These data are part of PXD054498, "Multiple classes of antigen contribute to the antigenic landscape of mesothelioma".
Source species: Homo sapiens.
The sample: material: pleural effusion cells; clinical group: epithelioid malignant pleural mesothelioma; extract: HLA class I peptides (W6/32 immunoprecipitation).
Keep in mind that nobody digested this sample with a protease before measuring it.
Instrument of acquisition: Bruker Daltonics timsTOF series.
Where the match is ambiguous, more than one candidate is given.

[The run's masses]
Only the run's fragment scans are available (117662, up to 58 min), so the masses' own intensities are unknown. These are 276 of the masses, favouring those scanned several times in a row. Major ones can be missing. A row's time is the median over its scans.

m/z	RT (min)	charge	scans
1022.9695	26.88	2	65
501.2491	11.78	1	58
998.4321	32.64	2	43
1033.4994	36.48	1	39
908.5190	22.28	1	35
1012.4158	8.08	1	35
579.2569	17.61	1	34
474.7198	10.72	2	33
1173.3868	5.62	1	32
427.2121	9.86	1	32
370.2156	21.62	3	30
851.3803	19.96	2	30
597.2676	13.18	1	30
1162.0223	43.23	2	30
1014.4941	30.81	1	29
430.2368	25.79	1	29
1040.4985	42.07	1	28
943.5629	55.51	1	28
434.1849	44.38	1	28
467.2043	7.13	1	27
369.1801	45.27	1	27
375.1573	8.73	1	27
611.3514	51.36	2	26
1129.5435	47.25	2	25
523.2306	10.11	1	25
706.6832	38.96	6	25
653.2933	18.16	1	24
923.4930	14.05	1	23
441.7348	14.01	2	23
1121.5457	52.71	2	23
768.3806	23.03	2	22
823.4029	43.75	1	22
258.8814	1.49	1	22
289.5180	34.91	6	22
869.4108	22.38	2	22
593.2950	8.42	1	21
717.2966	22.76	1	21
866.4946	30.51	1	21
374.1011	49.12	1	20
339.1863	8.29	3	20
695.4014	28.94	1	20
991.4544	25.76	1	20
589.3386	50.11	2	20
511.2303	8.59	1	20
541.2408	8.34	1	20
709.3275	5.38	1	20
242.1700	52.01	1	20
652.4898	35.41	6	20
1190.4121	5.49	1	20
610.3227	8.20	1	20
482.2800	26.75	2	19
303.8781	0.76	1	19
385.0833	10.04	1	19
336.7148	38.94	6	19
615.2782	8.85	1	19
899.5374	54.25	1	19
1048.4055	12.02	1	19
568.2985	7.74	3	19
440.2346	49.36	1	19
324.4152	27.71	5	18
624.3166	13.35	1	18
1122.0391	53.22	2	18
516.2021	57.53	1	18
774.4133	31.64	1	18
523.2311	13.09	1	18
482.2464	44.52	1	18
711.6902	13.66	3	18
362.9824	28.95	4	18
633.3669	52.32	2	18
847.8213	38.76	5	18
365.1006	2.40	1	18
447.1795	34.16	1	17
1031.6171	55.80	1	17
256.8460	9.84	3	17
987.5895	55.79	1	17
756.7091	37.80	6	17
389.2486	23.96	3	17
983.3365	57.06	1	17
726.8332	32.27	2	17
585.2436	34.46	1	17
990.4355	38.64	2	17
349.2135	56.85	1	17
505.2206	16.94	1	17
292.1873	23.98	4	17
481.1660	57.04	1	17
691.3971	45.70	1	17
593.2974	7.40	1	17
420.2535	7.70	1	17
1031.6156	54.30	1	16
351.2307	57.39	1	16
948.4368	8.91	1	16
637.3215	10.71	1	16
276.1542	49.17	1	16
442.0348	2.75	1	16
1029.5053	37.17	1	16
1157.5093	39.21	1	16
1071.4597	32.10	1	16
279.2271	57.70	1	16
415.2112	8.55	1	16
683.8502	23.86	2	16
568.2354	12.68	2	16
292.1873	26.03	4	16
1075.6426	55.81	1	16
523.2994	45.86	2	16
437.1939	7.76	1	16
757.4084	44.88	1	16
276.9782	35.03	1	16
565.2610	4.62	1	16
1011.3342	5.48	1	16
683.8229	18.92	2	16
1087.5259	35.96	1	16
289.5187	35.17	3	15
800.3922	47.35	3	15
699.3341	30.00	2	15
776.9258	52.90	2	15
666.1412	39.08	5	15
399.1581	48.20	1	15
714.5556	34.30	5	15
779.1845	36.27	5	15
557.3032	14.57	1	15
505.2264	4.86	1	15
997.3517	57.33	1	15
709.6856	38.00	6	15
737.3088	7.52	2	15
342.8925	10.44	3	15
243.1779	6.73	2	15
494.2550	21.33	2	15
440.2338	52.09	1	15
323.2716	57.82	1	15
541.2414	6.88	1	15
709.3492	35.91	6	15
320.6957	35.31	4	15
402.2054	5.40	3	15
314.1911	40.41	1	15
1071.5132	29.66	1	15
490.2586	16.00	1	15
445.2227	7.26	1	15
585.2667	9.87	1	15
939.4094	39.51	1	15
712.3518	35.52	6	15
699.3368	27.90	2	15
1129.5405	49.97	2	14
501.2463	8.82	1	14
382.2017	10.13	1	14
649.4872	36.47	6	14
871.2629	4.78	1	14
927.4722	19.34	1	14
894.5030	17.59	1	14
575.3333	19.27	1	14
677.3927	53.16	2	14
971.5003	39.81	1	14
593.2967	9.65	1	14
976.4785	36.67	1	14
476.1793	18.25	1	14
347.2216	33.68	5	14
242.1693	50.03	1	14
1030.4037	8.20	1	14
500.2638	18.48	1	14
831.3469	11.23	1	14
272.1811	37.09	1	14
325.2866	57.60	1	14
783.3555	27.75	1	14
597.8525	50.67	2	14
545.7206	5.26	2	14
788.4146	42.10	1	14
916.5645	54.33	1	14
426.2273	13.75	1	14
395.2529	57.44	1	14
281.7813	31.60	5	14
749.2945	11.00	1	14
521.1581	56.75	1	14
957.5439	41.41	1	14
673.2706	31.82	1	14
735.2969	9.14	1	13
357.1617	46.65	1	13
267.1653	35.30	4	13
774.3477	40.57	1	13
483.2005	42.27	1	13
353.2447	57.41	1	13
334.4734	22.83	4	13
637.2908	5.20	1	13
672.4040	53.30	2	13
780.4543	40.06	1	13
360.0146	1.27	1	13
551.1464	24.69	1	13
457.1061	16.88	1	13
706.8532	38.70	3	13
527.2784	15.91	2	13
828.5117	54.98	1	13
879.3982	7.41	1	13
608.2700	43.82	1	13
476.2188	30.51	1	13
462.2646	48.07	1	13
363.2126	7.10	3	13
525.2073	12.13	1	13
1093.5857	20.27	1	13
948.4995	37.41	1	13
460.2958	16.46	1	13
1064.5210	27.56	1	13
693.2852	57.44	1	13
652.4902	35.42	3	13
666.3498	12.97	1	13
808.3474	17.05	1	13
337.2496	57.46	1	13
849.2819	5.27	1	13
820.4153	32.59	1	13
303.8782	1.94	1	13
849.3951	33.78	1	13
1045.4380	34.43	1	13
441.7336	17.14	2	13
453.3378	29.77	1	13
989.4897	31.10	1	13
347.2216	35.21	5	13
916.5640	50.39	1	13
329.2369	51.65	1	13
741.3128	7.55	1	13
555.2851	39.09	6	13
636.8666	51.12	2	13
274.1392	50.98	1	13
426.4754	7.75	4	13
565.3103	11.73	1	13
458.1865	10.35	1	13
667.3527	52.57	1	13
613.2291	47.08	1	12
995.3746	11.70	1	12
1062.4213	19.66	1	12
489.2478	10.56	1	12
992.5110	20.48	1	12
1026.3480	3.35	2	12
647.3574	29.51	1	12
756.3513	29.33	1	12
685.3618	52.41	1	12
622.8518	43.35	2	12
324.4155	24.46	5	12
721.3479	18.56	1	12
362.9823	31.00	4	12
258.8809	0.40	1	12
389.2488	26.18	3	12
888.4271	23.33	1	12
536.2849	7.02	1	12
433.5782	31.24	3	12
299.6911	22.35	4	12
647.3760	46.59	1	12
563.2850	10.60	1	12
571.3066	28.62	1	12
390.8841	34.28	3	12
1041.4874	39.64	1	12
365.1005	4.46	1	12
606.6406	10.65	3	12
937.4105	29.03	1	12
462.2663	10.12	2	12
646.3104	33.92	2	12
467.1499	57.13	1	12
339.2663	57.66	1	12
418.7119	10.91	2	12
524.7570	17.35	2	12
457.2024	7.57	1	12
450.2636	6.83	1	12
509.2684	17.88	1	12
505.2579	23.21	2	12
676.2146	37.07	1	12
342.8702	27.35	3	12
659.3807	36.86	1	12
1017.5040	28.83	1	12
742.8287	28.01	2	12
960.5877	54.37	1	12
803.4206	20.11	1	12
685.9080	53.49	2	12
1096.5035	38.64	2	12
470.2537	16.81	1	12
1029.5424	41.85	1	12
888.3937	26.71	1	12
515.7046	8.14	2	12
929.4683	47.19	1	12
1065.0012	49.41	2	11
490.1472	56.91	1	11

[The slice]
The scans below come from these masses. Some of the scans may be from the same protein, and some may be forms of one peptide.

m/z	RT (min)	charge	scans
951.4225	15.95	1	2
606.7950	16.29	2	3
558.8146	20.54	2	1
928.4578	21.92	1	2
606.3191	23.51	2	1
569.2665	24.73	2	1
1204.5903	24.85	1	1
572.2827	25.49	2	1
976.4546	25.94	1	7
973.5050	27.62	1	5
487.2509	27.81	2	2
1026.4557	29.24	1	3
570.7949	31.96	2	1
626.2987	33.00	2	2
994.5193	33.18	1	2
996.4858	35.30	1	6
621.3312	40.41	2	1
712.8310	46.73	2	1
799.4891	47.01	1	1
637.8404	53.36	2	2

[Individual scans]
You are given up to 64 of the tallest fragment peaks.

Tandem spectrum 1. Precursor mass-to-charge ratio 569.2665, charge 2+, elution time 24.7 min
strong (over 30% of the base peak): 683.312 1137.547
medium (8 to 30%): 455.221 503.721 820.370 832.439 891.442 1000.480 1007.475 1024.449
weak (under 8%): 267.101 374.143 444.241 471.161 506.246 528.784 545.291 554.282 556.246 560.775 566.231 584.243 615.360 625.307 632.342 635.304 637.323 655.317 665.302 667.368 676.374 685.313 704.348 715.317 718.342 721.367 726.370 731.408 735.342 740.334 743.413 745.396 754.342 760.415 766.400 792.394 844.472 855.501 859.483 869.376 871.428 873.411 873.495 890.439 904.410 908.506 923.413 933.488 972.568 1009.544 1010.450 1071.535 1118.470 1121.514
Shortlist: {"HECTLVHADL": "confident, 99%"}
Interpreted peaks:
m/z 683.312: b6
m/z 820.370: b7
m/z 503.721: b9++
m/z 1000.480: y9
m/z 455.221: y4
m/z 655.317: a6
m/z 871.428: y8
m/z 584.243: b5
m/z 554.282: y5
m/z 873.411: b8-H2O
m/z 665.302: b6-H2O
m/z 267.101: b2
m/z 471.161: b4
m/z 556.246: a5
m/z 667.368: y6
m/z 566.231: b5-H2O

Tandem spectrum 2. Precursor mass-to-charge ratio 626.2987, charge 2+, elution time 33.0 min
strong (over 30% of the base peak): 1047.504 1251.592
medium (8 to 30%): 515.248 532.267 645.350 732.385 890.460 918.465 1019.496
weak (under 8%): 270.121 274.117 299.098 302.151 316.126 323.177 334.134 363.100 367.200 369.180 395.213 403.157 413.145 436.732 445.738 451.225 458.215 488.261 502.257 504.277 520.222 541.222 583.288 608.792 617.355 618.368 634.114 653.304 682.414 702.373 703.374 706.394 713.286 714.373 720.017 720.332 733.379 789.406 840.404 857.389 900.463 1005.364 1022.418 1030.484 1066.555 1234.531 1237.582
Shortlist: {"RTHHLSWEW": "confident, 99%"}
Interpreted peaks:
m/z 1251.592: precursor
m/z 1047.504: b8
m/z 645.350: b5
m/z 918.465: b7
m/z 532.267: b4
m/z 732.385: b6
m/z 515.248: b4-NH3
m/z 1019.496: a8
m/z 890.460: a7
m/z 714.373: b6-H2O
m/z 857.389: y6
m/z 900.463: b7-H2O
m/z 316.126: y2-H2O
m/z 617.355: a5
m/z 1030.484: b8-NH3
m/z 334.134: y2
m/z 395.213: b3
m/z 403.157: internal SWE
m/z 504.277: a4
m/z 520.222: y3
m/z 323.177: b5++
m/z 451.225: b7-NH3++
m/z 274.117: internal SW
m/z 733.379: b6 iso1
m/z 720.332: y5
m/z 618.368: a5 iso1

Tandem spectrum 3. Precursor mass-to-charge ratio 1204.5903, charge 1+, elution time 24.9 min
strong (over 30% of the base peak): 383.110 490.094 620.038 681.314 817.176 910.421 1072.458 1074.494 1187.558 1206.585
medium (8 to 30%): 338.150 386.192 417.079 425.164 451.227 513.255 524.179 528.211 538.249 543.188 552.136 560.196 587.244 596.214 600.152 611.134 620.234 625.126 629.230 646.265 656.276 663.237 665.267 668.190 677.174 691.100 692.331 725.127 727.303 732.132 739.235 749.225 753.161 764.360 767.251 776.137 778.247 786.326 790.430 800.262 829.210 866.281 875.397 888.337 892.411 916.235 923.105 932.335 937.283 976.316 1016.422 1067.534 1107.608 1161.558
Shortlist: {"HEALETTQYL": "fairly confident, 90%"}
Interpreted peaks:
m/z 1187.558: precursor-NH3
m/z 910.421: b8
m/z 681.314: b6
m/z 1067.534: y9
m/z 451.227: b4
m/z 892.411: b8-H2O
m/z 764.360: b7-H2O
m/z 338.150: b3

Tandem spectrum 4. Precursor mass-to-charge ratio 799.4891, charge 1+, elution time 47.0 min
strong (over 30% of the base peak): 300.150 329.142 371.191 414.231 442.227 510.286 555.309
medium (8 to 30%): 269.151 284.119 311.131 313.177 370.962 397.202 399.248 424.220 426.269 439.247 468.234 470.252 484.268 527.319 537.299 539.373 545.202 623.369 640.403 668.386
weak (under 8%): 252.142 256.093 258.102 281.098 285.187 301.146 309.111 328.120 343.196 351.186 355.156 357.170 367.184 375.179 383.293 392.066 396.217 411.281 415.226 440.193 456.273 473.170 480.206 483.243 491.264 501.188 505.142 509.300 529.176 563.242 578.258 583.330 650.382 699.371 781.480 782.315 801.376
Shortlist: {"IEGAAILL": "tentative, 45%", "GAELALLL": "doubtful, 30%", "QEAIILL": "doubtful, 15%"}
Interpreted peaks for the leading candidate:
m/z 442.227: b5
m/z 555.309: b6
m/z 414.231: a5
m/z 329.142: internal EGAA
m/z 371.191: b4
m/z 300.150: b3
m/z 527.319: a6
m/z 424.220: b5-H2O
m/z 537.299: b6-H2O
m/z 668.386: b7
m/z 640.403: a7
m/z 650.382: b7-H2O
m/z 258.102: internal EGA
m/z 781.480: precursor-H2O
m/z 343.196: a4

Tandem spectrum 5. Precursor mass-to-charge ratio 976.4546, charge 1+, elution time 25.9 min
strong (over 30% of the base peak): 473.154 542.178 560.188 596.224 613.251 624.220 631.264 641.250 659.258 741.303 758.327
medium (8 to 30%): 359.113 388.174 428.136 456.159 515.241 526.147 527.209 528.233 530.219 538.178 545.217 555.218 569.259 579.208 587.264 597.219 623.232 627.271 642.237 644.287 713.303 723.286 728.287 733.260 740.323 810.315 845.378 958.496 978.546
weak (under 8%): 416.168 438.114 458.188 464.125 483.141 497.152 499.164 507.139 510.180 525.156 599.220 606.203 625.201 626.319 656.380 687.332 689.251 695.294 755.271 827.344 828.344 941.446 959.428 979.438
Shortlist: {"NEDNSVVSL": "confident, 99%"}
Interpreted peaks:
m/z 641.250: b6-H2O
m/z 659.258: b6
m/z 542.178: b5-H2O
m/z 741.303: b7-NH3
m/z 758.327: b7
m/z 560.188: b5
m/z 631.264: a6
m/z 473.154: b4
m/z 845.378: b8
m/z 642.237: b6-NH3
m/z 740.323: b7-H2O
m/z 359.113: b3
m/z 828.344: b8-NH3
m/z 959.428: precursor-NH3
m/z 827.344: b8-H2O
m/z 416.168: internal DNSV

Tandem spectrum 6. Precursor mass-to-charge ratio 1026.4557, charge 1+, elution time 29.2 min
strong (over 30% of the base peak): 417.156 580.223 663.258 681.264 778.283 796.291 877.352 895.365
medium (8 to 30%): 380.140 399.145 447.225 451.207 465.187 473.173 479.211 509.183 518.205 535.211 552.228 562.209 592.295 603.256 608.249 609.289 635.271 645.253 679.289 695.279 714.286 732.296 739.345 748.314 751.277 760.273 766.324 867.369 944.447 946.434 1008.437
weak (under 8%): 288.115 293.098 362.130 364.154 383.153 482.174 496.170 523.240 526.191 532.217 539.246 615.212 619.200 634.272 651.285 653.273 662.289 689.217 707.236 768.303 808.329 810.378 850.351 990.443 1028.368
Shortlist: {"SEAEYTDVL": "confident, 99%"}
Interpreted peaks:
m/z 580.223: b5
m/z 796.291: b7
m/z 895.365: b8
m/z 778.283: b7-H2O
m/z 877.352: b8-H2O
m/z 417.156: b4
m/z 681.264: b6
m/z 663.258: b6-H2O
m/z 552.228: a5
m/z 562.209: b5-H2O
m/z 867.369: a8
m/z 380.140: internal YTD
m/z 465.187: internal AEYT
m/z 739.345: y6
m/z 479.211: internal YTDV
m/z 399.145: b4-H2O
m/z 509.183: internal EYTD
m/z 1008.437: precursor-H2O
m/z 592.295: y5-H2O
m/z 362.130: internal YTD-H2O
m/z 768.303: a7
m/z 810.378: y7
m/z 653.273: a6
m/z 288.115: b3

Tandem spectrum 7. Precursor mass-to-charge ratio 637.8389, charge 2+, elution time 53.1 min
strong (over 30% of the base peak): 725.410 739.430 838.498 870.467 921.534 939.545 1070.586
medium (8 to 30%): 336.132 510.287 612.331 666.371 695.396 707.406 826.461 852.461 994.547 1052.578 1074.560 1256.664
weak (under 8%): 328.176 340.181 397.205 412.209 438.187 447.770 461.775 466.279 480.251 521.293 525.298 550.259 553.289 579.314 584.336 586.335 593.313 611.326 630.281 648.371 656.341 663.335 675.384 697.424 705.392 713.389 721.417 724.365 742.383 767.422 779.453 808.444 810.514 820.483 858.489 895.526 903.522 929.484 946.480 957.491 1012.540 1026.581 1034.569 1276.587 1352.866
Shortlist: {"SIKGPELLTMW": "confident, 99%"}
Interpreted peaks:
m/z 939.545: b9
m/z 725.410: b7
m/z 838.498: b8
m/z 921.534: b9-H2O
m/z 1070.586: b10
m/z 336.132: y2
m/z 612.331: b6
m/z 1074.560: y9
m/z 1052.578: b10-H2O
m/z 707.406: b7-H2O
m/z 697.424: a7
m/z 550.259: y4
m/z 810.514: a8
m/z 663.335: y5
m/z 820.483: b8-H2O
m/z 946.480: y8
m/z 397.205: internal GPEL
m/z 584.336: a6
m/z 461.775: b9-NH3++
m/z 340.181: internal PEL

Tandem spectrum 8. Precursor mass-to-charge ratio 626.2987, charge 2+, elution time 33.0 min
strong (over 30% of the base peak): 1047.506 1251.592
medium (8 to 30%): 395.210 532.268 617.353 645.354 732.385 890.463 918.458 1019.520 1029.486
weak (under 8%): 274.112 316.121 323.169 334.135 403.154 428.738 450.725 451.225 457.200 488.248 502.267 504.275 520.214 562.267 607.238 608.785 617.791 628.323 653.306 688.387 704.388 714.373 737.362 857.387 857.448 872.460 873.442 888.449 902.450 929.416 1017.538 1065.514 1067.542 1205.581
The same precursor as scan 2 and at about the same time. Shared peaks include that scan's b4, b5, b6, b7, b8, y2, y3 and y6.
Shortlist: {"RTHHLSWEW": "confident, 99%"}
Interpreted peaks:
m/z 1251.592: precursor
m/z 1047.506: b8
m/z 645.354: b5
m/z 918.458: b7
m/z 732.385: b6
m/z 1029.486: b8-H2O
m/z 532.268: b4
m/z 890.463: a7
m/z 617.353: a5
m/z 395.210: b3
m/z 1019.520: a8
m/z 714.373: b6-H2O
m/z 857.387: y6
m/z 316.121: y2-H2O
m/z 617.791: precursor-NH3++
m/z 403.154: internal SWE
m/z 451.225: b7-NH3++
m/z 704.388: a6
m/z 334.135: y2
m/z 520.214: y3
m/z 504.275: a4
m/z 450.725: b7-H2O++
m/z 628.323: b5-NH3
m/z 607.238: y4
m/z 274.112: internal SW

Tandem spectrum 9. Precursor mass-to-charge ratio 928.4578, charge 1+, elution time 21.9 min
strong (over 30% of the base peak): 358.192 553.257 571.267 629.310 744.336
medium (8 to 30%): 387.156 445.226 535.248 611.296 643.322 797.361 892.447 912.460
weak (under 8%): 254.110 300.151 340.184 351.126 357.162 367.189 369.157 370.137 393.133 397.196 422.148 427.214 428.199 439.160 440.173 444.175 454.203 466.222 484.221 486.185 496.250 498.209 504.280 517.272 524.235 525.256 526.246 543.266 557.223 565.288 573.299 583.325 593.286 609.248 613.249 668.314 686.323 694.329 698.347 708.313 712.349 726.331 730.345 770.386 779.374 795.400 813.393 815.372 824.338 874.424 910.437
Shortlist: {"IADPSSPEL": "confident, 99%"}
Interpreted peaks:
m/z 629.310: y6
m/z 571.267: b6
m/z 358.192: y3
m/z 553.257: b6-H2O
m/z 744.336: y7
m/z 797.361: b8
m/z 445.226: y4
m/z 611.296: y6-H2O
m/z 910.437: precursor-H2O
m/z 498.209: internal PSSPE
m/z 815.372: y8
m/z 543.266: a6
m/z 668.314: b7
m/z 466.222: b5-H2O
m/z 340.184: y3-H2O
m/z 726.331: y7-H2O
m/z 427.214: y4-H2O
m/z 300.151: b3

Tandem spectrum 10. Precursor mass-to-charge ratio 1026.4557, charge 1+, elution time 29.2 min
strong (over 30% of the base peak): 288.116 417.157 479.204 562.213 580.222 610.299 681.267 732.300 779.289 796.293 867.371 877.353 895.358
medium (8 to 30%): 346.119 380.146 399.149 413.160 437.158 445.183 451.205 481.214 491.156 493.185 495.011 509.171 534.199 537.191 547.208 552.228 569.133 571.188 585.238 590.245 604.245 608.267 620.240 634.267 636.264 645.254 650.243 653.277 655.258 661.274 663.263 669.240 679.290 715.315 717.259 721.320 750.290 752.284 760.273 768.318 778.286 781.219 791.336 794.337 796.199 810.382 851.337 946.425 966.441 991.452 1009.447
Same precursor as scan 6 and at about the same time. Recurring here: scan 6's b3, b4, b5, b6, b7, b8 and y7.
Shortlist: {"SEAEYTDVL": "confident, 99%"}
Interpreted peaks:
m/z 796.293: b7
m/z 580.222: b5
m/z 877.353: b8-H2O
m/z 417.157: b4
m/z 895.358: b8
m/z 681.267: b6
m/z 562.213: b5-H2O
m/z 610.299: y5
m/z 867.371: a8
m/z 479.204: internal YTDV
m/z 288.116: b3
m/z 778.286: b7-H2O
m/z 552.228: a5
m/z 380.146: internal YTD
m/z 663.263: b6-H2O
m/z 399.149: b4-H2O
m/z 653.277: a6
m/z 493.185: internal EAEY
m/z 810.382: y7

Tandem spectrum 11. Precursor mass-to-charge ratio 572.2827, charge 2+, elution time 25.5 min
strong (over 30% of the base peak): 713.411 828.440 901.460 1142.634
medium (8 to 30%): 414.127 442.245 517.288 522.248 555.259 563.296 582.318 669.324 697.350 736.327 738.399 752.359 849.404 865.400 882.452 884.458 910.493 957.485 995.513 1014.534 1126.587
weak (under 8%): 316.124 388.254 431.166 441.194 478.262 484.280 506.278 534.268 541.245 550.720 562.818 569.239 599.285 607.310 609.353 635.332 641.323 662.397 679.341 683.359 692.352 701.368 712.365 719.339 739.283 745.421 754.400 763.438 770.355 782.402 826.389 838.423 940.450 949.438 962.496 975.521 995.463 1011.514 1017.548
Shortlist: {"WEDPVEKQL": "confident, 99%"}
Interpreted peaks:
m/z 713.411: y6
m/z 828.440: y7
m/z 957.485: y8
m/z 582.318: internal PVEKQ
m/z 517.288: y4
m/z 995.463: b8-NH3
m/z 316.124: b2
m/z 940.450: y8-NH3
m/z 388.254: y3
m/z 441.194: internal EDPV

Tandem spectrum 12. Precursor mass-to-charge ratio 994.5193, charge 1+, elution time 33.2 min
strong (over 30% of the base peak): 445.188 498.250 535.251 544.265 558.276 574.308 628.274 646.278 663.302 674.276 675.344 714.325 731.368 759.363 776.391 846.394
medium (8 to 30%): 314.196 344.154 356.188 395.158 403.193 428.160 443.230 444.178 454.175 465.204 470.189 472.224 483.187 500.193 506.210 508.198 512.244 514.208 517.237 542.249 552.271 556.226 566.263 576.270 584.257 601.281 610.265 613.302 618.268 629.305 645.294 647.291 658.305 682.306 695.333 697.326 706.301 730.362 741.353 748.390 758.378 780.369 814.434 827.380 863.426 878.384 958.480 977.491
Shortlist: {"FATTNQISL": "confident, 98%"}
Interpreted peaks:
m/z 776.391: b7
m/z 646.278: b6-NH3
m/z 663.302: b6
m/z 759.363: b7-NH3
m/z 846.394: b8-NH3
m/z 574.308: y5
m/z 535.251: b5
m/z 675.344: y6
m/z 647.291: b6-NH3 iso1
m/z 758.378: b7-H2O
m/z 517.237: b5-H2O
m/z 977.491: precursor-NH3
m/z 443.230: y4-NH3
m/z 748.390: a7
m/z 645.294: b6-H2O
m/z 356.188: internal NQI
m/z 344.154: internal TNQ
m/z 863.426: b8
m/z 403.193: b4-H2O

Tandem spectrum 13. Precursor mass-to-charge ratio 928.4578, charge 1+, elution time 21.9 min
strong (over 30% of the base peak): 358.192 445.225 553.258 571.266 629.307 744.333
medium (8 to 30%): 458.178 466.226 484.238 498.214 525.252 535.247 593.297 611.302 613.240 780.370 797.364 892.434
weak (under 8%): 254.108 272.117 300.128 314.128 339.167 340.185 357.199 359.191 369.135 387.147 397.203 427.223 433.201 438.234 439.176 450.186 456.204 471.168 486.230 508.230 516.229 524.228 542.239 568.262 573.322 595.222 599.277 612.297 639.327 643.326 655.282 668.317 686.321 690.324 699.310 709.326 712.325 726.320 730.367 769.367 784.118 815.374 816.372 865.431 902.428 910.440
Same precursor as scan 9 and at about the same time. Recurring here: scan 9's b6, b7, b8, y3, y4, y6, y7 and y8.
Shortlist: {"IADPSSPEL": "confident, 99%"}
Interpreted peaks:
m/z 571.266: b6
m/z 629.307: y6
m/z 358.192: y3
m/z 553.258: b6-H2O
m/z 744.333: y7
m/z 445.225: y4
m/z 797.364: b8
m/z 611.302: y6-H2O
m/z 498.214: internal PSSPE
m/z 466.226: b5-H2O
m/z 484.238: b5
m/z 668.317: b7
m/z 340.185: y3-H2O
m/z 910.440: precursor-H2O
m/z 254.108: internal PSS-H2O
m/z 387.147: internal DPSS
m/z 272.117: internal PSS
m/z 769.367: a8
m/z 726.320: y7-H2O
m/z 314.128: internal SPE
m/z 359.191: y3 iso1
m/z 815.374: y8
m/z 612.297: y6-H2O iso1
m/z 397.203: b4

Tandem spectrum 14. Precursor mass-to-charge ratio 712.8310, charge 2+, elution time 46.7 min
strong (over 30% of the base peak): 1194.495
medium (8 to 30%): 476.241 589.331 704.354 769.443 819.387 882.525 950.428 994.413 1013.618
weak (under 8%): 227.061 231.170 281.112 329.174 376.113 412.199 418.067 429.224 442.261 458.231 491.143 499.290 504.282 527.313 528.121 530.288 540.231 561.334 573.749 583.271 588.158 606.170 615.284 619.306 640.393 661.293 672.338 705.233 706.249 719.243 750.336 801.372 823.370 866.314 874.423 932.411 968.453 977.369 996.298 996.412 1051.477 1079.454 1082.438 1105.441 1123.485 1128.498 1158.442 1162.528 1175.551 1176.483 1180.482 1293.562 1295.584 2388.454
Shortlist: {"AEKFIDDMEDVL": "confident, 99%"}
Interpreted peaks:
m/z 1194.495: b10
m/z 819.387: b7
m/z 704.354: b6
m/z 950.428: b8
m/z 476.241: b4
m/z 589.331: b5
m/z 561.334: a5
m/z 1079.454: b9
m/z 376.113: internal DME
m/z 1293.562: b11
m/z 801.372: b7-H2O
m/z 458.231: b4-H2O
m/z 932.411: b8-H2O
m/z 491.143: internal DDME
m/z 540.231: b9++
m/z 504.282: internal KFID
m/z 1051.477: a9
m/z 329.174: b3
m/z 231.170: y2
m/z 1176.483: b10-H2O

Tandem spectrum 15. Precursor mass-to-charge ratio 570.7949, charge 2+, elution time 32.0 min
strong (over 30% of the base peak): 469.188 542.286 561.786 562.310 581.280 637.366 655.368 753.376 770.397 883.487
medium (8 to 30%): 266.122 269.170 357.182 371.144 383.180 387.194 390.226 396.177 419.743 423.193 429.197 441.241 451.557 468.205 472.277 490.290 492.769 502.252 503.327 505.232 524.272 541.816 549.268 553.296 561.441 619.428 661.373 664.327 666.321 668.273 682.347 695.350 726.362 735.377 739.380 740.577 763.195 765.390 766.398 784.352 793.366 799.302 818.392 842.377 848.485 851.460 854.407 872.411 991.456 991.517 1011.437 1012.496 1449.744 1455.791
Shortlist: {"QELDLTATHL": "confident, 99%"}
Interpreted peaks:
m/z 542.286: y5
m/z 770.397: y7
m/z 655.368: y6
m/z 883.487: y8
m/z 753.376: b7-H2O
m/z 561.786: precursor-H2O++
m/z 469.188: b4-NH3
m/z 581.280: b5-H2O
m/z 637.366: y6-H2O
m/z 441.241: y4
m/z 1012.496: y9
m/z 468.205: b4-H2O
m/z 682.347: b6-H2O
m/z 524.272: y5-H2O
m/z 872.411: b8
m/z 269.170: y2
m/z 991.456: b9-H2O
m/z 505.232: b9++
m/z 854.407: b8-H2O

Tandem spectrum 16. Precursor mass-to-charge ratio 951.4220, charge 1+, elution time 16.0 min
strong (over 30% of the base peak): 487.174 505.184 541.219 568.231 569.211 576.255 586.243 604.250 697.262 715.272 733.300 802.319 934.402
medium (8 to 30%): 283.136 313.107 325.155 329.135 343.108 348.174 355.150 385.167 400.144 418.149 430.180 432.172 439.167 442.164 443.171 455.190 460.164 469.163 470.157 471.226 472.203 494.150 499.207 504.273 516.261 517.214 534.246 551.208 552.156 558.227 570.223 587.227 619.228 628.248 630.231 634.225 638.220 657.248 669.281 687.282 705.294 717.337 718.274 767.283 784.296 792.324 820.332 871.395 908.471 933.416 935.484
Shortlist: {"SESNSVESL": "confident, 99%"}
Interpreted peaks:
m/z 586.243: b6-H2O
m/z 715.272: b7-H2O
m/z 505.184: b5
m/z 733.300: b7
m/z 604.250: b6
m/z 576.255: a6
m/z 802.319: b8-H2O
m/z 487.174: b5-H2O
m/z 934.402: precursor-NH3
m/z 820.332: b8
m/z 418.149: b4
m/z 587.227: b6-NH3
m/z 717.337: y7-H2O
m/z 400.144: b4-H2O
m/z 792.324: a8
m/z 516.261: y5-H2O
m/z 705.294: a7
m/z 348.174: y3
m/z 933.416: precursor-H2O

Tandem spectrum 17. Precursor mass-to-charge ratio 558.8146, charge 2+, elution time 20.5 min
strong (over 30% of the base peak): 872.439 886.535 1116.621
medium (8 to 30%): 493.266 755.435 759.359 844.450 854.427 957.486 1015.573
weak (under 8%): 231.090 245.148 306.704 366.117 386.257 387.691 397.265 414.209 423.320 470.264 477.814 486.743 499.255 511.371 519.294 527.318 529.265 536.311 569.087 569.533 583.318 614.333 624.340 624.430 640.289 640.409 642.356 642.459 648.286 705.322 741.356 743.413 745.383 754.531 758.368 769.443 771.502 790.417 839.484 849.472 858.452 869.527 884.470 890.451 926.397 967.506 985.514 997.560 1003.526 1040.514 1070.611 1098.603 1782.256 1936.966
Shortlist: {"TEDERKILL": "confident, 99%"}
Interpreted peaks:
m/z 1116.621: precursor
m/z 872.439: b7
m/z 886.535: y7
m/z 759.359: b6
m/z 854.427: b7-H2O
m/z 844.450: a7
m/z 493.266: b8++
m/z 1015.573: y8
m/z 771.502: y6
m/z 642.459: y5
m/z 529.265: internal DERK
m/z 967.506: b8-H2O
m/z 985.514: b8
m/z 741.356: b6-H2O
m/z 997.560: y8-H2O
m/z 527.318: internal ERKI
m/z 386.257: y6++
m/z 511.371: internal RKIL

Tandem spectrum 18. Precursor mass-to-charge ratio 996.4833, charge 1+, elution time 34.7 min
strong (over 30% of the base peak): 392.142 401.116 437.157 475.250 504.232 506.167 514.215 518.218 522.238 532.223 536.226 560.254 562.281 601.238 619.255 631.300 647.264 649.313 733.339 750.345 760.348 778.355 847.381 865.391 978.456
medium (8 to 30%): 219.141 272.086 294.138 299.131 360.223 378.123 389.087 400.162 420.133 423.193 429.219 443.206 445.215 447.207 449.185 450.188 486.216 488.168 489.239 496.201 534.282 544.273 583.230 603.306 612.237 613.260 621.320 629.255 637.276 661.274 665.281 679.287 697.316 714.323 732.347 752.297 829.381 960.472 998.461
Shortlist: {"FVIDSSESI": "tentative, 60%", "FVLDSSESI": "tentative, 40%"}
Interpreted peaks for the leading candidate:
m/z 562.281: b5
m/z 631.300: b6-H2O
m/z 750.345: y7
m/z 475.250: b4
m/z 760.348: b7-H2O
m/z 619.255: y6-H2O
m/z 778.355: b7
m/z 847.381: b8-H2O
m/z 865.391: b8
m/z 649.313: b6
m/z 522.238: y5
m/z 978.456: precursor-H2O
m/z 504.232: y5-H2O
m/z 732.347: y7-H2O
m/z 544.273: b5-H2O
m/z 534.282: a5
m/z 360.223: b3
m/z 621.320: a6

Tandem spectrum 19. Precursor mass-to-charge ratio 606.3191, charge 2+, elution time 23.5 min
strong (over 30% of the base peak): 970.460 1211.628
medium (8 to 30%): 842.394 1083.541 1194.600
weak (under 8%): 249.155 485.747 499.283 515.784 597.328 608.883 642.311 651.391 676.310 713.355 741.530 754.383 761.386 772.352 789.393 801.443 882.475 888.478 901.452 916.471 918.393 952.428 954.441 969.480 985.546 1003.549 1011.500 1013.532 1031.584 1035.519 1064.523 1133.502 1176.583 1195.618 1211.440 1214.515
Shortlist: {"KLQEDRFLY": "confident, 99%"}
Interpreted peaks:
m/z 1211.628: precursor
m/z 970.460: y7
m/z 842.394: y6
m/z 1083.541: y8
m/z 515.784: b8++
m/z 713.355: y5
m/z 499.283: b4
m/z 1013.532: b8-NH3

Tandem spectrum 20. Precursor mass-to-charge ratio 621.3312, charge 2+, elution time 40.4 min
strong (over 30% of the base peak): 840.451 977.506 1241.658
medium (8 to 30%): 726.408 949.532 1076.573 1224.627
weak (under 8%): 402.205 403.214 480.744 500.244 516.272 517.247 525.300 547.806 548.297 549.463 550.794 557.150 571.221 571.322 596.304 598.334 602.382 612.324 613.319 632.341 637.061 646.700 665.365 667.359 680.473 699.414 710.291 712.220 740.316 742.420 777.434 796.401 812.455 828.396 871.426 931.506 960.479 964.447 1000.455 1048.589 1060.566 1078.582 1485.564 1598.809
Shortlist: {"REVDILNHVF": "confident, 99%"}
Interpreted peaks:
m/z 1241.658: precursor
m/z 840.451: b7
m/z 977.506: b8
m/z 1076.573: b9
m/z 726.408: b6
m/z 1048.589: a9
m/z 613.319: b5
m/z 812.455: a7
m/z 960.479: b8-NH3
m/z 500.244: b4
m/z 402.205: y3
m/z 480.744: b8-NH3++
m/z 742.420: y6
m/z 612.324: precursor-H2O++
m/z 596.304: b5-NH3
m/z 403.214: y3 iso1

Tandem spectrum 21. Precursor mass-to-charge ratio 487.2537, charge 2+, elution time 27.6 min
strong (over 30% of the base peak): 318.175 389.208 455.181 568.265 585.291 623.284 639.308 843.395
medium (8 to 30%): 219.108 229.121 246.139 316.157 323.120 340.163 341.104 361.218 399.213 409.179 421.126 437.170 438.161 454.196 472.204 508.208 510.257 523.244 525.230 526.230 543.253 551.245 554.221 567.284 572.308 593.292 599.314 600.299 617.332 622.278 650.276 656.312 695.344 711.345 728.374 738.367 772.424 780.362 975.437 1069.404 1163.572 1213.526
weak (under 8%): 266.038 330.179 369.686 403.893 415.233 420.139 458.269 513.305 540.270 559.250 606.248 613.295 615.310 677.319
Shortlist: {"FAVAPNQNL": "confident, 99%"}
Interpreted peaks:
m/z 585.291: y5
m/z 318.175: b3
m/z 639.308: y6-NH3
m/z 568.265: y5-NH3
m/z 389.208: b4
m/z 656.312: y6
m/z 219.108: b2
m/z 600.299: b6
m/z 361.218: a4
m/z 246.139: y2
m/z 738.367: y7-NH3
m/z 572.308: a6
m/z 454.196: internal PNQN
m/z 711.345: b7-NH3

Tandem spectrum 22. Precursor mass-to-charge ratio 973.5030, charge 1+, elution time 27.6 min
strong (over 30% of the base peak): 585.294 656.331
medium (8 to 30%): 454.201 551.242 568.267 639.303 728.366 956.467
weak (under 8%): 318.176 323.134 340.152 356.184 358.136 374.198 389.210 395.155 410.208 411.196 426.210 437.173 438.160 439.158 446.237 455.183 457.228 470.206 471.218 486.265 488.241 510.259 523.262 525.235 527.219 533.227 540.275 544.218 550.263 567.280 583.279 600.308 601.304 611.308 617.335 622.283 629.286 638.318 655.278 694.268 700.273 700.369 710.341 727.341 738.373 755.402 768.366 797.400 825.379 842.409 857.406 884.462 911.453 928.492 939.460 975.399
Same neutral mass as scan 21, at another charge and at about the same time. The peaks in common include scan 21's b3, b4, b6 and y5.
Shortlist: {"FAVAPNQNL": "confident, 99%"}
Interpreted peaks:
m/z 585.294: y5
m/z 656.331: y6
m/z 568.267: y5-NH3
m/z 454.201: internal PNQN
m/z 639.303: y6-NH3
m/z 728.366: b7
m/z 956.467: precursor-NH3
m/z 374.198: y3
m/z 755.402: y7
m/z 842.409: b8
m/z 488.241: y4
m/z 471.218: y4-NH3
m/z 356.184: y3-H2O
m/z 411.196: internal APNQ
m/z 486.265: b5
m/z 825.379: b8-NH3
m/z 318.176: b3
m/z 600.308: b6
m/z 583.279: b6-NH3
m/z 738.373: y7-NH3
m/z 700.369: a7
m/z 389.210: b4

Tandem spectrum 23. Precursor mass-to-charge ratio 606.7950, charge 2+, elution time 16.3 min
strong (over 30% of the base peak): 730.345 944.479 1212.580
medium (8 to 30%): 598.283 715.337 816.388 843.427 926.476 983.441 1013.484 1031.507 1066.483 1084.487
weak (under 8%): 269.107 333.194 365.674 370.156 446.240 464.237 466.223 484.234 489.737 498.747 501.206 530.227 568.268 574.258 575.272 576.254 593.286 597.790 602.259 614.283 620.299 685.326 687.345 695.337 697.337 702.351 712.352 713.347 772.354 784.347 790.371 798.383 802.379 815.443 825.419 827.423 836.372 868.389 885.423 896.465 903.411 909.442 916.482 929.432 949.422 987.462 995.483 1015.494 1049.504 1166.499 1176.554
Shortlist: {"KTFSEHLTSY": "confident, 99%"}
Interpreted peaks:
m/z 1212.580: precursor
m/z 730.345: b6
m/z 944.479: b8
m/z 843.427: b7
m/z 1031.507: b9
m/z 983.441: y8
m/z 1084.487: y9
m/z 926.476: b8-H2O
m/z 598.283: precursor-NH3++
m/z 1066.483: y9-H2O
m/z 1013.484: b9-H2O
m/z 620.299: y5
m/z 836.372: y7
m/z 593.286: b5
m/z 501.206: internal FSEH
m/z 575.272: b5-H2O
m/z 269.107: y2
m/z 597.790: precursor-H2O++
m/z 815.443: a7
m/z 916.482: a8
m/z 825.419: b7-H2O
m/z 702.351: a6
m/z 365.674: b6++
m/z 370.156: y3
m/z 446.240: b4-H2O
m/z 576.254: b5-NH3

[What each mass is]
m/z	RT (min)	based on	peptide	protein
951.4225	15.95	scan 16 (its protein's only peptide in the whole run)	SESNSVESL	AAMP (rests on one peptide)
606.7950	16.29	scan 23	KTFSEHLTSY	PPP1R21
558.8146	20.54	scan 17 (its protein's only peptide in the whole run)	TEDERKILL	PIKFYVE (rests on one peptide)
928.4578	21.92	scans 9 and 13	IADPSSPEL	EPS8L1
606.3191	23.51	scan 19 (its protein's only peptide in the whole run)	KLQEDRFLY	ESPL1 (rests on one peptide)
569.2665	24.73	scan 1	HECTLVHADL	RIOK3
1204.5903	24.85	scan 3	HEALETTQYL	COL6A2
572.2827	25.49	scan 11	WEDPVEKQL	EPS8L1
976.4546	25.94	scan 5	NEDNSVVSL	VCP
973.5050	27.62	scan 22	FAVAPNQNL	COL6A2
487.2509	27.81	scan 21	FAVAPNQNL	COL6A2
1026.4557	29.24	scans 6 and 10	SEAEYTDVL	EPS8L1
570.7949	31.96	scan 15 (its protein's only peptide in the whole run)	QELDLTATHL	CD180 (rests on one peptide)
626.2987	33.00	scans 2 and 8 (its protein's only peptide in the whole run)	RTHHLSWEW	ARHGDIG (rests on one peptide)
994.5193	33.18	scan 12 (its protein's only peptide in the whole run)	FATTNQISL	COMMD7 (rests on one peptide)
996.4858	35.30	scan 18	FVIDSSESI (I or L uncertain)	COL6A2 (or a close relative)
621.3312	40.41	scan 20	REVDILNHVF	EPS8L1
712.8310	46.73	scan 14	AEKFIDDMEDVL	COL6A2
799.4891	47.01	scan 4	IEGAAILL (only a guess)	ATP2B1 (or a close relative), if the peptide is right
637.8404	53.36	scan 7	SIKGPELLTMW	VCP

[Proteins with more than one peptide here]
- Scans 3, 14, 18, 21 and 22: 4 peptides of Collagen alpha-2(VI) chain (COL6A2, P12110). These scans cover residues 188-196, 618-626, 794-805 and 902-911 of its 1019 residues. 1 of the peptides could also come from a close relative.
- Scans 5 and 7: 2 peptides of Transitional endoplasmic reticulum ATPase (VCP, P55072). These scans cover residues 33-41 and 541-551 of its 806 residues.
- Scans 6, 9, 10, 11, 13 and 20: 4 peptides of Epidermal growth factor receptor kinase substrate 8-like protein 1 (EPS8L1, Q8TE68). These scans cover residues 256-265, 312-320, 337-345 and 436-444 of its 723 residues.